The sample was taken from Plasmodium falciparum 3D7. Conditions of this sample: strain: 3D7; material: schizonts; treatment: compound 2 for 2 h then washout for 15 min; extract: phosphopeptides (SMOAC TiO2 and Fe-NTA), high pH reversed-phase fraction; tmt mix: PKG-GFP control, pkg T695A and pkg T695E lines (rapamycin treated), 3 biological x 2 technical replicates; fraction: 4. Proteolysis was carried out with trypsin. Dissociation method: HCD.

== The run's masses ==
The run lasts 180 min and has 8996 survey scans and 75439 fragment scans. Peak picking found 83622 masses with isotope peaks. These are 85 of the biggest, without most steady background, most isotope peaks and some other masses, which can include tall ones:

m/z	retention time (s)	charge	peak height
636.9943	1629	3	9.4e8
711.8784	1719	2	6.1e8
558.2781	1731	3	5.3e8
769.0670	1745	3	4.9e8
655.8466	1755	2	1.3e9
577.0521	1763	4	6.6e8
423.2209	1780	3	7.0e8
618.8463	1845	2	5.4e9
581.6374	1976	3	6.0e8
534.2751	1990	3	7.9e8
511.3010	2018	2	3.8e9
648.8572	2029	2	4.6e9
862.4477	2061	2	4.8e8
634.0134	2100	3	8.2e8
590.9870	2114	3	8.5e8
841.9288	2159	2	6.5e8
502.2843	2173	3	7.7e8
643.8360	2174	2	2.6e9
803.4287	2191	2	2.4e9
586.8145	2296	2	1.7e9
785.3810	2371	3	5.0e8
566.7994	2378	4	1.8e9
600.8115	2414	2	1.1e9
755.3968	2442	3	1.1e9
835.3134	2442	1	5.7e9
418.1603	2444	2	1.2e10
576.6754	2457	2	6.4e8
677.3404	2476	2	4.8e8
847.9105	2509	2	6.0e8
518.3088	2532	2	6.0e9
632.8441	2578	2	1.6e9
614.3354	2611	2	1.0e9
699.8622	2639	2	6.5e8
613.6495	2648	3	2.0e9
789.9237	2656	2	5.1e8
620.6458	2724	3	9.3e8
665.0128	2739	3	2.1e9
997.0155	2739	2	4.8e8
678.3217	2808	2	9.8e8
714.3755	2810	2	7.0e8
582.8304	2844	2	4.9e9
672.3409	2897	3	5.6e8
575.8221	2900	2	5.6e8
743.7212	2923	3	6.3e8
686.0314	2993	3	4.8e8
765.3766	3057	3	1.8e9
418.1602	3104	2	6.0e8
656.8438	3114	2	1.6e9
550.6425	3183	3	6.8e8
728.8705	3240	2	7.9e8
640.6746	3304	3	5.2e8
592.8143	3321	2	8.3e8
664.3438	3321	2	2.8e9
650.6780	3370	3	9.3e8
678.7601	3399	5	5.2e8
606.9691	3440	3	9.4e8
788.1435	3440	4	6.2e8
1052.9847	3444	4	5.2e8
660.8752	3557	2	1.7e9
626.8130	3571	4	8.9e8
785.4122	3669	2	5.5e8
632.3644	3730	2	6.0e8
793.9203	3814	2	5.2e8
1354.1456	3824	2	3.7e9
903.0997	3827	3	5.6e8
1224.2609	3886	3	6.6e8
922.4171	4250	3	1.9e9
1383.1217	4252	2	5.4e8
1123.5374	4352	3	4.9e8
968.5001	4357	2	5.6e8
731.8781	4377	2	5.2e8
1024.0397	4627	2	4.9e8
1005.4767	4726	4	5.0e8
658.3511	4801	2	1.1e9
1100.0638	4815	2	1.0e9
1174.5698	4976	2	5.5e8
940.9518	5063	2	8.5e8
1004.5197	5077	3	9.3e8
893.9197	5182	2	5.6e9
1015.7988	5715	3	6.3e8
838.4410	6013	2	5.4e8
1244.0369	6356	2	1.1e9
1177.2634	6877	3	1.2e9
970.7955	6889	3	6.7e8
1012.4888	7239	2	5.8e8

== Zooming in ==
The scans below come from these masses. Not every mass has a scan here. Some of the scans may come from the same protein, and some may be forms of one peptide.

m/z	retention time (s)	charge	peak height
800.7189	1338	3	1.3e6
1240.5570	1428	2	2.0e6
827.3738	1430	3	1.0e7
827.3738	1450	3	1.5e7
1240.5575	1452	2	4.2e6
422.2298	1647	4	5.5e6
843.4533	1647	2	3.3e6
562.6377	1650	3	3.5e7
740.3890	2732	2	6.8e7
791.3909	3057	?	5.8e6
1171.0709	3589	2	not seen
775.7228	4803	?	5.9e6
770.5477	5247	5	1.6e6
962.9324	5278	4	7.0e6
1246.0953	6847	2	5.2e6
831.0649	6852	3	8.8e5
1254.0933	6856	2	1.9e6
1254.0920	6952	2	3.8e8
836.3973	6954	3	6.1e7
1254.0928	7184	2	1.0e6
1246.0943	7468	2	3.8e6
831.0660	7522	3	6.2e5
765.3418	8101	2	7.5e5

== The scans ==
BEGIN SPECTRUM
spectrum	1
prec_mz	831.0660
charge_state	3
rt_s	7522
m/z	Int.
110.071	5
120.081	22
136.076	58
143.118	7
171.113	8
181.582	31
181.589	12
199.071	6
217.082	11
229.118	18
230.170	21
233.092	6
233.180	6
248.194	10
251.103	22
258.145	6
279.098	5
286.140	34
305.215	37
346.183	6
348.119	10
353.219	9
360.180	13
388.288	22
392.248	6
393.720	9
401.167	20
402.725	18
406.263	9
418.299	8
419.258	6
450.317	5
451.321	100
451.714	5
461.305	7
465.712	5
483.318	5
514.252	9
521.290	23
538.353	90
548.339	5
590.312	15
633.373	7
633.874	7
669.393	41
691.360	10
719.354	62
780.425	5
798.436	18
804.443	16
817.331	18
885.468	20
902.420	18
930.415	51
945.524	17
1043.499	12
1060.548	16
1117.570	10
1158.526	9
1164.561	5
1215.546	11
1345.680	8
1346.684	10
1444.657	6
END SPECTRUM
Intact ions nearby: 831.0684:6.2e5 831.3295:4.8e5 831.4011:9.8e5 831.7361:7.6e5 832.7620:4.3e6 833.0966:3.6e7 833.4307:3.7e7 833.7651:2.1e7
Annotation: y1 at 451.321, y2 at 538.353, b4-H3PO4 at 719.354, imm Y at 136.076, b5 at 930.415, y3 at 669.393, intact tag at 305.215, int LDG at 286.140, b2 at 521.290, int YS at 251.103, y5 at 885.468, int DGLD at 401.167, int LD at 229.118, a5 at 902.420, y4 at 798.436, b4 at 817.331, b6-H3PO4 at 945.524, b7-H3PO4 at 1060.548, b3-H3PO4 at 590.312, b6 at 1043.499, b8 at 1215.546, int SE at 217.082, b8-H3PO4 at 1117.570, b10-H3PO4 13C at 1346.684, b7 at 1158.526, b1 at 406.263, int GL at 171.113, b10-H3PO4 at 1345.680, int GL-CO at 143.118, int YS-H2O at 233.092, int SE-H2O at 199.071, y4-H2O at 780.425, int DY at 279.098
Proposed peptides: {"(tmtpro)-TDS(ph)EILDGLDYSEMSK(tmtpro)": "very high, 99%"}
Source protein: cAMP-dependent protein kinase regulatory subunit (PF3D7_1223100, Q7KQK0)

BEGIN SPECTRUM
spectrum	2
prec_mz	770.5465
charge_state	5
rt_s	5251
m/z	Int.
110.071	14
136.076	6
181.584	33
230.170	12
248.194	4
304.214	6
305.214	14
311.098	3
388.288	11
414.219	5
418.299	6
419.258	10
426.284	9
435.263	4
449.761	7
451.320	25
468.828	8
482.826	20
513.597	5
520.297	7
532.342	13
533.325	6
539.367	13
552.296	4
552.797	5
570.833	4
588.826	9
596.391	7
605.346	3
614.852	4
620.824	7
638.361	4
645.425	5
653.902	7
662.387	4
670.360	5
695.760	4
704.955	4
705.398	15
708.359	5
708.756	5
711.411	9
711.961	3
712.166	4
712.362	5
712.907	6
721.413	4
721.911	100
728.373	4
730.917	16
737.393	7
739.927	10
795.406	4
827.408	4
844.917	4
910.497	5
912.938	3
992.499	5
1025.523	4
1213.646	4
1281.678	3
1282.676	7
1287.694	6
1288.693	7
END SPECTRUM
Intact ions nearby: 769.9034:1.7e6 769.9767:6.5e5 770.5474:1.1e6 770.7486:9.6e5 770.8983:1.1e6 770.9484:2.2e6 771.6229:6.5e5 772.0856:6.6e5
Annotation: y1 at 451.320, b3++ at 482.826, b8-H2O++ at 730.917, imm H at 110.071, intact tag at 305.214, b4++ at 539.367, b8++ at 739.927, y7-CH4SO++ at 588.826, b7++ at 711.411, b2++ at 426.284, y7++ at 620.824, b6++ at 653.902, y6-CH4SO++ at 520.297, b5++ at 596.391, y2++ at 304.214, y8++ at 670.360, y7+++ at 414.219, y8-CH4SO++ at 638.361, y6++ at 552.296, y4++ at 435.263
Proposed peptides: {"(tmtpro)-K(tmtpro)NILNDDGS(ph)S(ph)DGNDT(ph)DVHSM(ox)FDRK(tmtpro)": "high, 85%"}
Source protein: cAMP-dependent protein kinase regulatory subunit (PF3D7_1223100, Q7KQK0)

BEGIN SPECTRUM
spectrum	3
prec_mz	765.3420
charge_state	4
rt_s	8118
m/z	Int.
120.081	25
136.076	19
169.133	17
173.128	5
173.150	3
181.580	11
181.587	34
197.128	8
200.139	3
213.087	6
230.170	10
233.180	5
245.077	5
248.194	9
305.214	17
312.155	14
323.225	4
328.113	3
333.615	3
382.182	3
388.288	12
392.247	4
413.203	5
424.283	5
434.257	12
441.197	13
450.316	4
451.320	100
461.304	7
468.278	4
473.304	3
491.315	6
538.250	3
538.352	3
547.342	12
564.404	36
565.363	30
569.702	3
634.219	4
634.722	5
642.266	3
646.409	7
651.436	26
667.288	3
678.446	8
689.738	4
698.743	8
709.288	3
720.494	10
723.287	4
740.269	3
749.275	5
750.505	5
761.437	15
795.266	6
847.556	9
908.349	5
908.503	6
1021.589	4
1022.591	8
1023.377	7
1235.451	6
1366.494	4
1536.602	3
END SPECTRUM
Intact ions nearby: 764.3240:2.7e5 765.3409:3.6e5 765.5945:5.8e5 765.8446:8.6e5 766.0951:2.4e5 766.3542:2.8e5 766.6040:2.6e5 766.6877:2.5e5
Annotation: none
Proposed peptides: unassigned

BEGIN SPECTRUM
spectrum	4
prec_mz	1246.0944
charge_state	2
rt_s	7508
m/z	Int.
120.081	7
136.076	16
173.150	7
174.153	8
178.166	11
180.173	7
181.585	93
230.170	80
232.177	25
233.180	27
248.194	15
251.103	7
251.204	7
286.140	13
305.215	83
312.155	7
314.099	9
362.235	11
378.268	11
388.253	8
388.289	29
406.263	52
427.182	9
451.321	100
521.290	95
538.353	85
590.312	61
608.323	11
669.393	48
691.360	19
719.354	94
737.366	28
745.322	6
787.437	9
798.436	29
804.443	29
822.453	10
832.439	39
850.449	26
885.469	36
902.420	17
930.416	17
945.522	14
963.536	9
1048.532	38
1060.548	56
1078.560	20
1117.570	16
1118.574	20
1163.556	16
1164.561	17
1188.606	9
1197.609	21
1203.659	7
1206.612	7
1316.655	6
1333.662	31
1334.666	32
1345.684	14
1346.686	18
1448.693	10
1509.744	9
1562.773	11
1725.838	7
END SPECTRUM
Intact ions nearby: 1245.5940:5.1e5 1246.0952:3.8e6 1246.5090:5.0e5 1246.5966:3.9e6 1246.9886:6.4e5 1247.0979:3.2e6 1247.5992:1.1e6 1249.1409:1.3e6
The same neutral mass as scan 1, in a different charge state and at about the same time. Shared peaks include that scan's b1, b2, b5, y1, y2, y3, y4 and y5.
Annotation: y1 at 451.321, b2 at 521.290, b4-H3PO4 at 719.354, y2 at 538.353, intact tag at 305.215, b3-H3PO4 at 590.312, b7-H3PO4 at 1060.548, b1 at 406.263, y3 at 669.393, b5-H3PO4 at 832.439, y6 at 1048.532, y5 at 885.469, y9 13C at 1334.666, y9 at 1333.662, y4 at 798.436, b8-H3PO4 13C at 1118.574, b10-H3PO4 13C at 1346.686, a5 at 902.420, b5 at 930.416, y7 13C at 1164.561, b8-H3PO4 at 1117.570, y7 at 1163.556, imm Y at 136.076, b6-H3PO4 at 945.522, b10-H3PO4 at 1345.684, int LDG at 286.140, a1 at 378.268, y10 at 1448.693, int YS at 251.103
Proposed peptides: {"(tmtpro)-TDS(ph)EILDGLDYSEMSK(tmtpro)": "very high, 99%"}
Source protein: cAMP-dependent protein kinase regulatory subunit (PF3D7_1223100, Q7KQK0)

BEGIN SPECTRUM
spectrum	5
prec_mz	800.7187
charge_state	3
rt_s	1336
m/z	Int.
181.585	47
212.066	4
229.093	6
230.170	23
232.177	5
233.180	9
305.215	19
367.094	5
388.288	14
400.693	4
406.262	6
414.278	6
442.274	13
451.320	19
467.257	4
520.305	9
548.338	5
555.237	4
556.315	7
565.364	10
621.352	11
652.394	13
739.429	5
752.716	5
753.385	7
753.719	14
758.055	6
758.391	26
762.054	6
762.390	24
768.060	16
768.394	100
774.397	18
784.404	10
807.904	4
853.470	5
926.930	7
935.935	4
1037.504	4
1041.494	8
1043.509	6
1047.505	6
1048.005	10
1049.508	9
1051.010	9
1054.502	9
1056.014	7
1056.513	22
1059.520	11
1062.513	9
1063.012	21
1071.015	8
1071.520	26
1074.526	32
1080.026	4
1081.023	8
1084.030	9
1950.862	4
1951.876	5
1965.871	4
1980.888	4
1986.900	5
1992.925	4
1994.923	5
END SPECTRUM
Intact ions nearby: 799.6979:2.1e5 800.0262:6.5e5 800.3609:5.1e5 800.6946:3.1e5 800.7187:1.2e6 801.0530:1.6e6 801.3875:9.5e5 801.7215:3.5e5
Annotation: y1 at 451.320, intact tag at 305.215, prec-H3PO4+++ at 768.060, y3 at 652.394, b3 at 621.352, y2 at 565.364, b2 at 520.305, b1 at 406.262, y4 at 739.429, y2-NH3 at 548.338, y5 at 853.470, b6-H3PO4++ at 467.257
Proposed peptides: {"(tmtpro)-TNTS(ph)SRNSSNNNSSNK(tmtpro)": "very low, 35%", "(tmtpro)-TNTSS(ph)RNSSNNNSSNK(tmtpro)": "very low, 30%", "(tmtpro)-TNTSSRNS(ph)SNNNSSNK(tmtpro)": "very low, 15%", "(tmtpro)-TNTSSRNSS(ph)NNNSSNK(tmtpro)": "very low, 10%"}
The doubt is over which residue is modified.
Source protein: SNF2 helicase, putative (PF3D7_0624600, C6KT82)

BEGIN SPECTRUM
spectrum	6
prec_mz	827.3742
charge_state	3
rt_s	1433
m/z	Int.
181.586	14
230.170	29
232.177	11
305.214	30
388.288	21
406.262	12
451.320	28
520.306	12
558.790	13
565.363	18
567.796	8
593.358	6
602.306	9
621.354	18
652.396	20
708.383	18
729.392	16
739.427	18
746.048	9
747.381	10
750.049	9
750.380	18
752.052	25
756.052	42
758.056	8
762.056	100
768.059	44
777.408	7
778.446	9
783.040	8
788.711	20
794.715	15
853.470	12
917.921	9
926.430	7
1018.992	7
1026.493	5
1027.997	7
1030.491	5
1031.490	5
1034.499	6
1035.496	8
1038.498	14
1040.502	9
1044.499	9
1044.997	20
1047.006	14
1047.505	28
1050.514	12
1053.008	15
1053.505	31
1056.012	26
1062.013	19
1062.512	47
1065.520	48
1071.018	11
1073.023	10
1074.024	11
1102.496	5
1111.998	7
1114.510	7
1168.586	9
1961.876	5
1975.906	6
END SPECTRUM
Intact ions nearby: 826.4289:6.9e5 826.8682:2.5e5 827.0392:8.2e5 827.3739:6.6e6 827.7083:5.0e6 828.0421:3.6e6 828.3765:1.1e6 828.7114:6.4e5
Annotation: intact tag at 305.214, y1 at 451.320, y3 at 652.396, y2 at 565.363, b4 at 708.383, b3 at 621.354, y4 at 739.427, prec-H3PO4+++ at 794.715, b1 at 406.262, y5 at 853.470, b2 at 520.306, b8-H3PO4++ at 567.796, b5-H3PO4 at 777.408, a3 at 593.358, b6 at 1031.490
Proposed peptides: {"(tmtpro)-TNTSS(ph)RNSS(ph)NNNSSNK(tmtpro)": "low, 45%", "(tmtpro)-TNTSS(ph)RNS(ph)SNNNSSNK(tmtpro)": "very low, 30%", "(tmtpro)-TNTSSRNS(ph)S(ph)NNNSSNK(tmtpro)": "very low, 15%"}
The doubt is over which residue is modified.
Source protein: SNF2 helicase, putative (PF3D7_0624600, C6KT82)

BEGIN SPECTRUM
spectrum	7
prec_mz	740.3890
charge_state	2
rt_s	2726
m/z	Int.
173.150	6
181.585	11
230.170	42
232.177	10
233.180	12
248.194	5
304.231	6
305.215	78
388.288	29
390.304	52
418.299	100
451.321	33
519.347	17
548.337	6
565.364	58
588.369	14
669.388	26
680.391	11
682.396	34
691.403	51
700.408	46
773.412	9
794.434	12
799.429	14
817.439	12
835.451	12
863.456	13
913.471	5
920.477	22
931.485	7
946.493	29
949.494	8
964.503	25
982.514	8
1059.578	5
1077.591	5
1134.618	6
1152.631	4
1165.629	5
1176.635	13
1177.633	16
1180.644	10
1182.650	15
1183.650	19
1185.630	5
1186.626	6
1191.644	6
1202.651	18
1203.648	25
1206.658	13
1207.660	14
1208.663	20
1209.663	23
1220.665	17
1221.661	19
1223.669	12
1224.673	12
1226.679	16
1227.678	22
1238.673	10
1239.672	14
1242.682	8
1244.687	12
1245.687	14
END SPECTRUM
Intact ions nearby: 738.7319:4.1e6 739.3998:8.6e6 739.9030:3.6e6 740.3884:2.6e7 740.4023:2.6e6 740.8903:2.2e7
Annotation: b1 at 418.299, intact tag at 305.215, y2 at 565.364, a1 at 390.304, prec-H3PO4++ at 691.403, y1 at 451.321, y6-H3PO4 at 964.503, b2 at 519.347, b3-H3PO4 at 588.369, y5-H3PO4 at 863.456, y4 at 794.434, b5-H3PO4 at 817.439, y3 at 680.391, b6-H3PO4 at 931.485, y2-NH3 at 548.337
Proposed peptides: {"(tmtpro)-ITS(ph)NDNK(tmtpro)": "high, 85%"}
Source protein: Guanidine nucleotide exchange factor (PF3D7_0508500, Q8I418)

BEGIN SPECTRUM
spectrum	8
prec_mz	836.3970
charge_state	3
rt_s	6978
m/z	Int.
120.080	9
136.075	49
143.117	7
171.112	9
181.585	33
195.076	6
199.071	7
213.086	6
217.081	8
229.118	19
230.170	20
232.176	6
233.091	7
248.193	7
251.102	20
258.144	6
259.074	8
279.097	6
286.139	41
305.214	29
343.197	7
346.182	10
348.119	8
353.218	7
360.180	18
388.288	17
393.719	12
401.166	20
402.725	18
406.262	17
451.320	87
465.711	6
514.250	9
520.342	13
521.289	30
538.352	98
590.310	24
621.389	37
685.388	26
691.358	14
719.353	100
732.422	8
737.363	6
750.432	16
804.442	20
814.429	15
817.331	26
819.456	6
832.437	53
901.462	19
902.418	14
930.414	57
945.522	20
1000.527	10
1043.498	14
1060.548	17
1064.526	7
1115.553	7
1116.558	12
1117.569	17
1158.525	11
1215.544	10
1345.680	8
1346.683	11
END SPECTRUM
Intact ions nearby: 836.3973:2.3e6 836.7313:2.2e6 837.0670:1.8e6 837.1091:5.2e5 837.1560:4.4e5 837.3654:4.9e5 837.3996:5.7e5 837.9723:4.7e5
Compared with scan 1, this peptide measures about 15.99 Da heavier. Recurring here: that scan's b2, b4, b5, b6, b7, b8, y1 and y2. Moved by the same mass: scan 1's y3 to 685.388, y4 to 814.429, y5 to 901.462.
Annotation: b4-H3PO4 at 719.353, y2 at 538.352, y1 at 451.320, b5 at 930.414, b5-H3PO4 at 832.437, imm Y at 136.075, int LDG at 286.139, y3-CH4SO at 621.389, b2 at 521.289, intact tag at 305.214, b4 at 817.331, y3 at 685.388, b3-H3PO4 at 590.310, int DGLD at 401.166, b6-H3PO4 at 945.522, int YS at 251.102, int LD at 229.118, y5 at 901.462, b7-H3PO4 at 1060.548, b1 at 406.262, b8-H3PO4 at 1117.569, y4-CH4SO at 750.432, y4 at 814.429, b6 at 1043.498, a5 at 902.418, y2-H2O at 520.342, b10-H3PO4 13C at 1346.683, b7 at 1158.525, y6-CH4SO at 1000.527, b8 at 1215.544, int GL at 171.112, int SE at 217.081, b10-H3PO4 at 1345.680, int GL-CO at 143.117, int SE-H2O at 199.071, y7-CH4SO at 1115.553, int YS-H2O at 233.091, y3++ at 343.197, y6 at 1064.526, int DY at 279.097
Proposed peptides: {"(tmtpro)-TDS(ph)EILDGLDYSEM(ox)SK(tmtpro)": "very high, 99%"}
Source protein: cAMP-dependent protein kinase regulatory subunit (PF3D7_1223100, Q7KQK0)

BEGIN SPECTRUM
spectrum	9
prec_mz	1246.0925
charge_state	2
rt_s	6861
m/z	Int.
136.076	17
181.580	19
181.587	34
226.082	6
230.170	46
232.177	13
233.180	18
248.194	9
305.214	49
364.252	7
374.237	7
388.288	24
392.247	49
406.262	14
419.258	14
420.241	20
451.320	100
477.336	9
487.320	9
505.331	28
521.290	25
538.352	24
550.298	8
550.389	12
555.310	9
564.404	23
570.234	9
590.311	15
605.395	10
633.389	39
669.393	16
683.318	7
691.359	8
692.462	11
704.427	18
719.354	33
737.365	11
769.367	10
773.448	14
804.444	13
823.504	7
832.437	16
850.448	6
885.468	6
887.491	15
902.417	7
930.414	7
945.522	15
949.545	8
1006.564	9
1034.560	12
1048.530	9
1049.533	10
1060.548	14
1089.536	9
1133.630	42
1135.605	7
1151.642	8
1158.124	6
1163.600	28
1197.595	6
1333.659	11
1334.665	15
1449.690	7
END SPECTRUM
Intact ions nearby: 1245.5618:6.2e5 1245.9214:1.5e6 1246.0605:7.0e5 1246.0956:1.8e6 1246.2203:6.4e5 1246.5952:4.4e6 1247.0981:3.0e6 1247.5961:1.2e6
Same precursor as scan 4, but 11 min earlier. Recurring here: that scan's b2, b5, y1, y2, y3, y5, y6 and y9.
Annotation: y1 at 451.320, intact tag at 305.214, b4-H3PO4 at 719.354, b2 at 521.290, y2 at 538.352, imm Y at 136.076, b5-H3PO4 at 832.437, y3 at 669.393, b3-H3PO4 at 590.311, b6-H3PO4 at 945.522, y9 13C at 1334.665, b7-H3PO4 at 1060.548, b1 at 406.262, y9 at 1333.659, y6 13C at 1049.533, y6 at 1048.530, a5 at 902.417, b5 at 930.414, y5 at 885.468
Proposed peptides: {"(tmtpro)-TDS(ph)EILDGLDYSEMSK(tmtpro)": "very high, 99%"}
Source protein: cAMP-dependent protein kinase regulatory subunit (PF3D7_1223100, Q7KQK0)

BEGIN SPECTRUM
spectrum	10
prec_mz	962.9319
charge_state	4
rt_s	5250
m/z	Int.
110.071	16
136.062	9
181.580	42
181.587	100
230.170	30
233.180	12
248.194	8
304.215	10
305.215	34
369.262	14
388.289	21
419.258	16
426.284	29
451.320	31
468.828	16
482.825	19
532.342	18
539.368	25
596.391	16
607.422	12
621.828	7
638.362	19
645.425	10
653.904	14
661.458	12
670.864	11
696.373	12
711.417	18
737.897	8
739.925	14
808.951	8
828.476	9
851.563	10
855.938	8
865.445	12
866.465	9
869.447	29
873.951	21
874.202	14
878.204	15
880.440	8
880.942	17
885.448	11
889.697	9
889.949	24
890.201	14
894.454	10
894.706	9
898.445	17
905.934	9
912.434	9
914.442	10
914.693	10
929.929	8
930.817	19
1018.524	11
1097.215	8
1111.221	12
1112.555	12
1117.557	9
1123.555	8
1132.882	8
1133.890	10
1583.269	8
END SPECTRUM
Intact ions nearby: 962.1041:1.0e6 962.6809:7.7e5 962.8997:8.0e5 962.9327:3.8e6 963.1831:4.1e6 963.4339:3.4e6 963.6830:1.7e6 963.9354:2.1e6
Annotation: intact tag at 305.215, y1 at 451.320, b2++ at 426.284, b4++ at 539.368, b3++ at 482.825, b7++ at 711.417, imm H at 110.071, b5++ at 596.391, b8++ at 739.925, b6++ at 653.904, b1++ at 369.262, y2 at 607.422, y2++ at 304.215, b2 at 851.563, y13-H3PO4++ at 912.434
Proposed peptides: {"(tmtpro)-K(tmtpro)NILNDDGS(ph)S(ph)DGNDT(ph)DVHSM(ox)FDRK(tmtpro)": "low, 40%", "(tmtpro)-K(tmtpro)NILNDDGS(ph)S(ph)DGNDTDVHS(ph)M(ox)FDRK(tmtpro)": "very low, 25%", "(tmtpro)-K(tmtpro)NILNDDGSS(ph)DGNDT(ph)DVHS(ph)M(ox)FDRK(tmtpro)": "very low, 10%", "(tmtpro)-K(tmtpro)NILNDDGS(ph)SDGNDT(ph)DVHS(ph)M(ox)FDRK(tmtpro)": "very low, 5%"}
The doubt is over which residue is modified.
Source protein: cAMP-dependent protein kinase regulatory subunit (PF3D7_1223100, Q7KQK0)

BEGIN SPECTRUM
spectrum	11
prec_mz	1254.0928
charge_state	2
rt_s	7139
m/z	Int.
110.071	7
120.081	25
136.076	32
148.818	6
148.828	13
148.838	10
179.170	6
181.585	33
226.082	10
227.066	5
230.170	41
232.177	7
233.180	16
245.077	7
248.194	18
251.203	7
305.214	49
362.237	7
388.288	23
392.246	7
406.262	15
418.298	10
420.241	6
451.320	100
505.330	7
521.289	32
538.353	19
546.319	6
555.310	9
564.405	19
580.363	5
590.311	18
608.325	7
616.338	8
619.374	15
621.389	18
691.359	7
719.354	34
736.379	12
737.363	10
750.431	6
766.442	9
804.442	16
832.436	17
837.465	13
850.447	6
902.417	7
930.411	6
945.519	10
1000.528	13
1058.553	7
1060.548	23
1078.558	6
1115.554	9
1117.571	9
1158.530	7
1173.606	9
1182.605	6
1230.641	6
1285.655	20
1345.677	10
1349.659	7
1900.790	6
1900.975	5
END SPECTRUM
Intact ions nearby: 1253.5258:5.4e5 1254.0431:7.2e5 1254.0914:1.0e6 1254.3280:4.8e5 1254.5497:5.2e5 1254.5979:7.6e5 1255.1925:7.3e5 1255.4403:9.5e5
The same neutral mass as scan 8, at another charge, but 3 min later. The peaks in common include scan 8's b1, b2, b5, b7, y1 and y2.
Annotation: y1 at 451.320, intact tag at 305.214, b4-H3PO4 at 719.354, imm Y at 136.076, b2 at 521.289, b7-H3PO4 at 1060.548, y9-CH4SO at 1285.655, y2 at 538.353, y3-CH4SO at 621.389, b3-H3PO4 at 590.311, b5-H3PO4 at 832.436, b1 at 406.262, y5-CH4SO at 837.465, y6-CH4SO at 1000.528, b10-H3PO4 at 1345.677, b6-H3PO4 at 945.519, b8-H3PO4 at 1117.571, y7-CH4SO at 1115.554, b7 at 1158.530, y9 at 1349.659, a5 at 902.417, y4-CH4SO at 750.431, b5 at 930.411
Proposed peptides: {"(tmtpro)-TDS(ph)EILDGLDYSEM(ox)SK(tmtpro)": "very high, 99%"}
Source protein: cAMP-dependent protein kinase regulatory subunit (PF3D7_1223100, Q7KQK0)

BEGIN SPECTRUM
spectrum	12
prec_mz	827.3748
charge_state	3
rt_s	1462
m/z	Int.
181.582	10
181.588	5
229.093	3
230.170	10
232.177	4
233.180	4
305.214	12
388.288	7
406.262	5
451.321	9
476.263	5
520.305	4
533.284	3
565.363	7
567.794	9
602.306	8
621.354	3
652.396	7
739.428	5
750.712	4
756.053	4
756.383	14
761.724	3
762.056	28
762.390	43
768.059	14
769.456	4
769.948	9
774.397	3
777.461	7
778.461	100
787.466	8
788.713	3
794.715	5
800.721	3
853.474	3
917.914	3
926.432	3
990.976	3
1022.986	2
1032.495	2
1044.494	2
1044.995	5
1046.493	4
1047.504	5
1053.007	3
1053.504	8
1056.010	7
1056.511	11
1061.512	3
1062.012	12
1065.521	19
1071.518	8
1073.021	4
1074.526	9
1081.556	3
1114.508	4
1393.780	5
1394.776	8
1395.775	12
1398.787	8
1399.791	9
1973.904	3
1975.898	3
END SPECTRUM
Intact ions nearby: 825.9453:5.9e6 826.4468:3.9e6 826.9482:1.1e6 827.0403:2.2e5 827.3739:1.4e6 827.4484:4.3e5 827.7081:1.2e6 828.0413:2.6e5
Annotation: intact tag at 305.214, y1 at 451.321, b8-H3PO4++ at 567.794, y2 at 565.363, y3 at 652.396, y4 at 739.428, b1 at 406.262, prec-H3PO4+++ at 794.715, b6++ at 476.263, b2 at 520.305, b3 at 621.354, b7++ at 533.284, y7 at 1081.556, y5 at 853.474
Proposed peptides: {"(tmtpro)-TNTSSRNS(ph)S(ph)NNNSSNK(tmtpro)": "high, 90%"}
Source protein: SNF2 helicase, putative (PF3D7_0624600, C6KT82)

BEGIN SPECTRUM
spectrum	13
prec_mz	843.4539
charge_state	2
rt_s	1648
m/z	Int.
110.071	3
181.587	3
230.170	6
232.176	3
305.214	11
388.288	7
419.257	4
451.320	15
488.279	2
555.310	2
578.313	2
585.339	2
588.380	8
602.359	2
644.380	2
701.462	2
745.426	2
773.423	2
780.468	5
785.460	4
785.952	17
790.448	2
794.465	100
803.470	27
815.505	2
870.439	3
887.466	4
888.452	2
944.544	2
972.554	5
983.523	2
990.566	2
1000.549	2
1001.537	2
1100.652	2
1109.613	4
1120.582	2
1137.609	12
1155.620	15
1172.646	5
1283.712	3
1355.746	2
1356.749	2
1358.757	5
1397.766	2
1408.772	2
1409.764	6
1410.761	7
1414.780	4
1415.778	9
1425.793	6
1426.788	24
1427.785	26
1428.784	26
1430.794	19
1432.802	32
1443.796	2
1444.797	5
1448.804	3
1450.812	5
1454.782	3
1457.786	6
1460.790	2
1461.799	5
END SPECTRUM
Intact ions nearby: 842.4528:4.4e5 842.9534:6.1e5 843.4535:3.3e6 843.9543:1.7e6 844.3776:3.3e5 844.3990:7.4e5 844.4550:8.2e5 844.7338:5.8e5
Annotation: prec-H3PO4++ at 794.465, y1 at 451.320, b7-H3PO4 at 1137.609, intact tag at 305.214, y2 at 588.380, b1 at 419.257, b5-H3PO4 at 887.466, imm H at 110.071, b2-H3PO4 at 488.279, y6 at 1100.652, b3-H3PO4 at 644.380, y7-H3PO4++ at 585.339, b6-H3PO4 at 1000.549, y4 at 815.505, y5 at 944.544, y3 at 701.462, b4-H3PO4 at 773.423
Proposed peptides: {"(tmtpro)-NS(ph)RENIHK(tmtpro)": "very high, 99%"}
Source protein: Protein phosphatase 1 regulatory subunit 21 N-terminal domain-containing protein (PF3D7_0406700, C0H492)

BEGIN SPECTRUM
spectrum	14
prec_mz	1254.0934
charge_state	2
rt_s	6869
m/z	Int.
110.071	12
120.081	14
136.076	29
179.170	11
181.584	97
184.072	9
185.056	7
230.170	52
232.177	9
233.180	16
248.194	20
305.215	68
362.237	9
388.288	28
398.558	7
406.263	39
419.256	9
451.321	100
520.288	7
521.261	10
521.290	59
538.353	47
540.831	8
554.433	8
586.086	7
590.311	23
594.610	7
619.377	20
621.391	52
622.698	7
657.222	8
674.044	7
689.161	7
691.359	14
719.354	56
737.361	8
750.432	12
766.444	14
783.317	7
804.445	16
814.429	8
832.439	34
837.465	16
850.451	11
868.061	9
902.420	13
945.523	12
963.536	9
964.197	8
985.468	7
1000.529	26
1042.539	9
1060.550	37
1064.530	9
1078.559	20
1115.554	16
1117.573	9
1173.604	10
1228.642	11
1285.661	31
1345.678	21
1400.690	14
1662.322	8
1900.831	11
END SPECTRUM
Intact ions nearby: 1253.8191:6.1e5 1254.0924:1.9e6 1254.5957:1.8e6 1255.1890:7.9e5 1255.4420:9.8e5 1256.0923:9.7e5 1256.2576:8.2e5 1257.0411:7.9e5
The same precursor as scan 11, but 4 min earlier. The peaks in common include that scan's b1, b2, y1 and y2.
Annotation: y1 at 451.321, intact tag at 305.215, b2 at 521.290, b4-H3PO4 at 719.354, y3-CH4SO at 621.391, y2 at 538.353, b1 at 406.263, b7-H3PO4 at 1060.550, b5-H3PO4 at 832.439, y9-CH4SO at 1285.661, imm Y at 136.076, y6-CH4SO at 1000.529, b3-H3PO4 at 590.311, b10-H3PO4 at 1345.678, y7-CH4SO at 1115.554, y5-CH4SO at 837.465, y10-CH4SO at 1400.690, b6-H3PO4 at 945.523, y4-CH4SO at 750.432, y8-CH4SO at 1228.642, y6 at 1064.530, b8-H3PO4 at 1117.573, y4 at 814.429
Proposed peptides: {"(tmtpro)-TDS(ph)EILDGLDYSEM(ox)SK(tmtpro)": "very high, 98%"}
Source protein: cAMP-dependent protein kinase regulatory subunit (PF3D7_1223100, Q7KQK0)

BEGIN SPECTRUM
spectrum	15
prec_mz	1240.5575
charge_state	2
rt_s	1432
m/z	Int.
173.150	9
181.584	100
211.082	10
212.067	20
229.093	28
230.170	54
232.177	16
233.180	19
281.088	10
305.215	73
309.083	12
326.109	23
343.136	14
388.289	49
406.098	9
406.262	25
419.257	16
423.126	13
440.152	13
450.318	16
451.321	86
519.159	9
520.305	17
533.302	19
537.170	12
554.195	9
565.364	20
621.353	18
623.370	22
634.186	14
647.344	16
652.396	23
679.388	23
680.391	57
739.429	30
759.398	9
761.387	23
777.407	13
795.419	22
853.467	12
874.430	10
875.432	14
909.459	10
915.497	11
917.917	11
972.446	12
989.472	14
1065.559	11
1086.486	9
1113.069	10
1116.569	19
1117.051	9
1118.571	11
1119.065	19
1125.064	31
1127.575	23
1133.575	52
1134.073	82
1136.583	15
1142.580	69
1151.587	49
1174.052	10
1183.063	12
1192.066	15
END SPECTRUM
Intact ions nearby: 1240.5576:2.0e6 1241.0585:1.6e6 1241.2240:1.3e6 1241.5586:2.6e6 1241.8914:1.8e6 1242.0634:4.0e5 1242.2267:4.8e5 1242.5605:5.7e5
The same neutral mass as scan 12, in a different charge state and at about the same time. The peaks in common include scan 12's b1, b2, b3, y1, y2, y3, y4 and y5.
Annotation: y1 at 451.321, intact tag at 305.215, y4 at 739.429, b1 at 406.262, y3 at 652.396, b5 at 795.419, y2 at 565.364, b3 at 621.353, b2 at 520.305, b5-H2O at 777.407, y5 at 853.467, b7 at 1065.559
Proposed peptides: {"(tmtpro)-TNTSSRNS(ph)S(ph)NNNSSNK(tmtpro)": "high, 90%"}
Source protein: SNF2 helicase, putative (PF3D7_0624600, C6KT82)

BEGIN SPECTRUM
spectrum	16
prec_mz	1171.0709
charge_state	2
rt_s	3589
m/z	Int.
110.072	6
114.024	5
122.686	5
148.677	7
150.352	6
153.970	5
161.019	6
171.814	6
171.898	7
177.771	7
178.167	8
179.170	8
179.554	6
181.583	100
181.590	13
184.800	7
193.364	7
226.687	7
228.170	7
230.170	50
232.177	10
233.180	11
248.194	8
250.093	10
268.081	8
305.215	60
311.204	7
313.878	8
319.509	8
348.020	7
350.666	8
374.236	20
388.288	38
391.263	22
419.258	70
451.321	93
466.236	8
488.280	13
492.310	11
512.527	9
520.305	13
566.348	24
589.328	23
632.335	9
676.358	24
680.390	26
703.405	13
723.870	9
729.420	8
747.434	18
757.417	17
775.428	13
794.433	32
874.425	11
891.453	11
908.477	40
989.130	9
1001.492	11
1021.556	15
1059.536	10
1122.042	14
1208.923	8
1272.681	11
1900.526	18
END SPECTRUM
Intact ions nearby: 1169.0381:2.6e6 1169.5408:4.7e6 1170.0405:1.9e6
Annotation: y1 at 451.321, b1 at 419.258, intact tag at 305.215, y5 at 908.477, y4 at 794.433, y3 at 680.390, y2 at 566.348, b4-H3PO4 at 676.358, b3-H3PO4 at 589.328, a1 at 391.263, y6 at 1021.556, b2 at 520.305, b5-H3PO4 at 775.428, a2 at 492.310, y5-NH3 at 891.453
Proposed peptides: {"(tmtpro)-NTS(ph)SVM(ox)SNVINNNDK(tmtpro)": "low, 50%", "(tmtpro)-NTSS(ph)VM(ox)SNVINNNDK(tmtpro)": "low, 45%", "(tmtpro)-NTSSVM(ox)S(ph)NVINNNDK(tmtpro)": "very low, 5%"}
The doubt is over which residue is modified.
Source protein: SNF2 helicase, putative (PF3D7_0624600, C6KT82)

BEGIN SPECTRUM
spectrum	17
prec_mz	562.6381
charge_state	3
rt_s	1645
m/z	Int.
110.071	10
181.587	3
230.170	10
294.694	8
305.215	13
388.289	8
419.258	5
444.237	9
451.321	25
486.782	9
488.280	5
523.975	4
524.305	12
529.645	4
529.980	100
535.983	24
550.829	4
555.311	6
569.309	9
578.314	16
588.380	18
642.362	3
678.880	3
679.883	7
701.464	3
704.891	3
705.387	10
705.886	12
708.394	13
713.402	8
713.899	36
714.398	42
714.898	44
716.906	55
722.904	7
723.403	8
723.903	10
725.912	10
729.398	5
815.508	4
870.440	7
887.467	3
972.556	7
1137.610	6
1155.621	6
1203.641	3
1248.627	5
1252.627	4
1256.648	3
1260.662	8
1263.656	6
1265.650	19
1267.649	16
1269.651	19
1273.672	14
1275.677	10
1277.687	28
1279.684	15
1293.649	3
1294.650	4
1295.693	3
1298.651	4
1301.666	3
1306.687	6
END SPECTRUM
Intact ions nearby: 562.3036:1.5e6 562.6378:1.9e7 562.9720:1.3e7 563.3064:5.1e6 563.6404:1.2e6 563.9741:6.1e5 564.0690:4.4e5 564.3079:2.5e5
The same neutral mass as scan 13, at another charge and at about the same time. Recurring here: that scan's b1, y1, y2, y3 and y4.
Annotation: prec-H3PO4+++ at 529.980, y1 at 451.321, y2 at 588.380, y7 at 1267.649, intact tag at 305.215, imm H at 110.071, b7-H3PO4++ at 569.309, b5-H3PO4++ at 444.237, y2++ at 294.694, b7-H3PO4 at 1137.610, b1 at 419.258, b2-H3PO4 at 488.280, y6++ at 550.829, y4 at 815.508, y3 at 701.464, b5-H3PO4 at 887.467
Proposed peptides: {"(tmtpro)-NS(ph)RENIHK(tmtpro)": "very high, 99%"}
Source protein: Protein phosphatase 1 regulatory subunit 21 N-terminal domain-containing protein (PF3D7_0406700, C0H492)

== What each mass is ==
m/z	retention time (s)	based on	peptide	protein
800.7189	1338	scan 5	(tmtpro)-TNTS(ph)SRNSSNNNSSNK(tmtpro) (site uncertain)	SNF2 helicase, putative (C6KT82)
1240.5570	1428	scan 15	(tmtpro)-TNTSSRNS(ph)S(ph)NNNSSNK(tmtpro)	SNF2 helicase, putative (C6KT82)
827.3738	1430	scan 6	(tmtpro)-TNTSS(ph)RNSS(ph)NNNSSNK(tmtpro) (site uncertain)	SNF2 helicase, putative (C6KT82)
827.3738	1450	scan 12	(tmtpro)-TNTSSRNS(ph)S(ph)NNNSSNK(tmtpro)	SNF2 helicase, putative (C6KT82)
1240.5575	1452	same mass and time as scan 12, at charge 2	(tmtpro)-TNTSSRNS(ph)S(ph)NNNSSNK(tmtpro)	SNF2 helicase, putative (C6KT82)
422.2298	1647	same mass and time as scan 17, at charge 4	(tmtpro)-NS(ph)RENIHK(tmtpro)	Protein phosphatase 1 regulatory subunit 21 N-terminal domain-containing protein (C0H492)
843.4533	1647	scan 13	(tmtpro)-NS(ph)RENIHK(tmtpro)	Protein phosphatase 1 regulatory subunit 21 N-terminal domain-containing protein (C0H492)
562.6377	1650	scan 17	(tmtpro)-NS(ph)RENIHK(tmtpro)	Protein phosphatase 1 regulatory subunit 21 N-terminal domain-containing protein (C0H492)
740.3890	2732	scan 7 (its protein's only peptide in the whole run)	(tmtpro)-ITS(ph)NDNK(tmtpro)	Guanidine nucleotide exchange factor (Q8I418) (rests on one peptide)
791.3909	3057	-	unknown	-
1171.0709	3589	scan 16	(tmtpro)-NTS(ph)SVM(ox)SNVINNNDK(tmtpro) (site uncertain)	SNF2 helicase, putative (C6KT82)
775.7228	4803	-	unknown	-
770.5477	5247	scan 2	(tmtpro)-K(tmtpro)NILNDDGS(ph)S(ph)DGNDT(ph)DVHSM(ox)FDRK(tmtpro)	cAMP-dependent protein kinase regulatory subunit (Q7KQK0)
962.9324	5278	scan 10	(tmtpro)-K(tmtpro)NILNDDGS(ph)S(ph)DGNDT(ph)DVHSM(ox)FDRK(tmtpro) (site uncertain)	cAMP-dependent protein kinase regulatory subunit (Q7KQK0)
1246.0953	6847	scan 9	(tmtpro)-TDS(ph)EILDGLDYSEMSK(tmtpro)	cAMP-dependent protein kinase regulatory subunit (Q7KQK0)
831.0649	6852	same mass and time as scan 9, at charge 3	(tmtpro)-TDS(ph)EILDGLDYSEMSK(tmtpro)	cAMP-dependent protein kinase regulatory subunit (Q7KQK0)
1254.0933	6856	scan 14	(tmtpro)-TDS(ph)EILDGLDYSEM(ox)SK(tmtpro)	cAMP-dependent protein kinase regulatory subunit (Q7KQK0)
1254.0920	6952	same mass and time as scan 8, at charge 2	(tmtpro)-TDS(ph)EILDGLDYSEM(ox)SK(tmtpro)	cAMP-dependent protein kinase regulatory subunit (Q7KQK0)
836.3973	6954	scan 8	(tmtpro)-TDS(ph)EILDGLDYSEM(ox)SK(tmtpro)	cAMP-dependent protein kinase regulatory subunit (Q7KQK0)
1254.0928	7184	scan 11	(tmtpro)-TDS(ph)EILDGLDYSEM(ox)SK(tmtpro)	cAMP-dependent protein kinase regulatory subunit (Q7KQK0)
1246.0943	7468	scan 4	(tmtpro)-TDS(ph)EILDGLDYSEMSK(tmtpro)	cAMP-dependent protein kinase regulatory subunit (Q7KQK0)
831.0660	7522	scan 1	(tmtpro)-TDS(ph)EILDGLDYSEMSK(tmtpro)	cAMP-dependent protein kinase regulatory subunit (Q7KQK0)
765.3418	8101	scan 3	unknown	-

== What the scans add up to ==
- Scans 1, 2, 4, 8, 9, 10, 11 and 14: 2 peptides of cAMP-dependent protein kinase regulatory subunit (PF3D7_1223100, Q7KQK0). These scans cover residues 81-96 and 105-128 of its 441 residues.
- Scans 5, 6, 12, 15 and 16: 2 peptides of SNF2 helicase, putative (PF3D7_0624600, C6KT82). These scans cover residues 2595-2609 and 2648-2663 of its 2719 residues.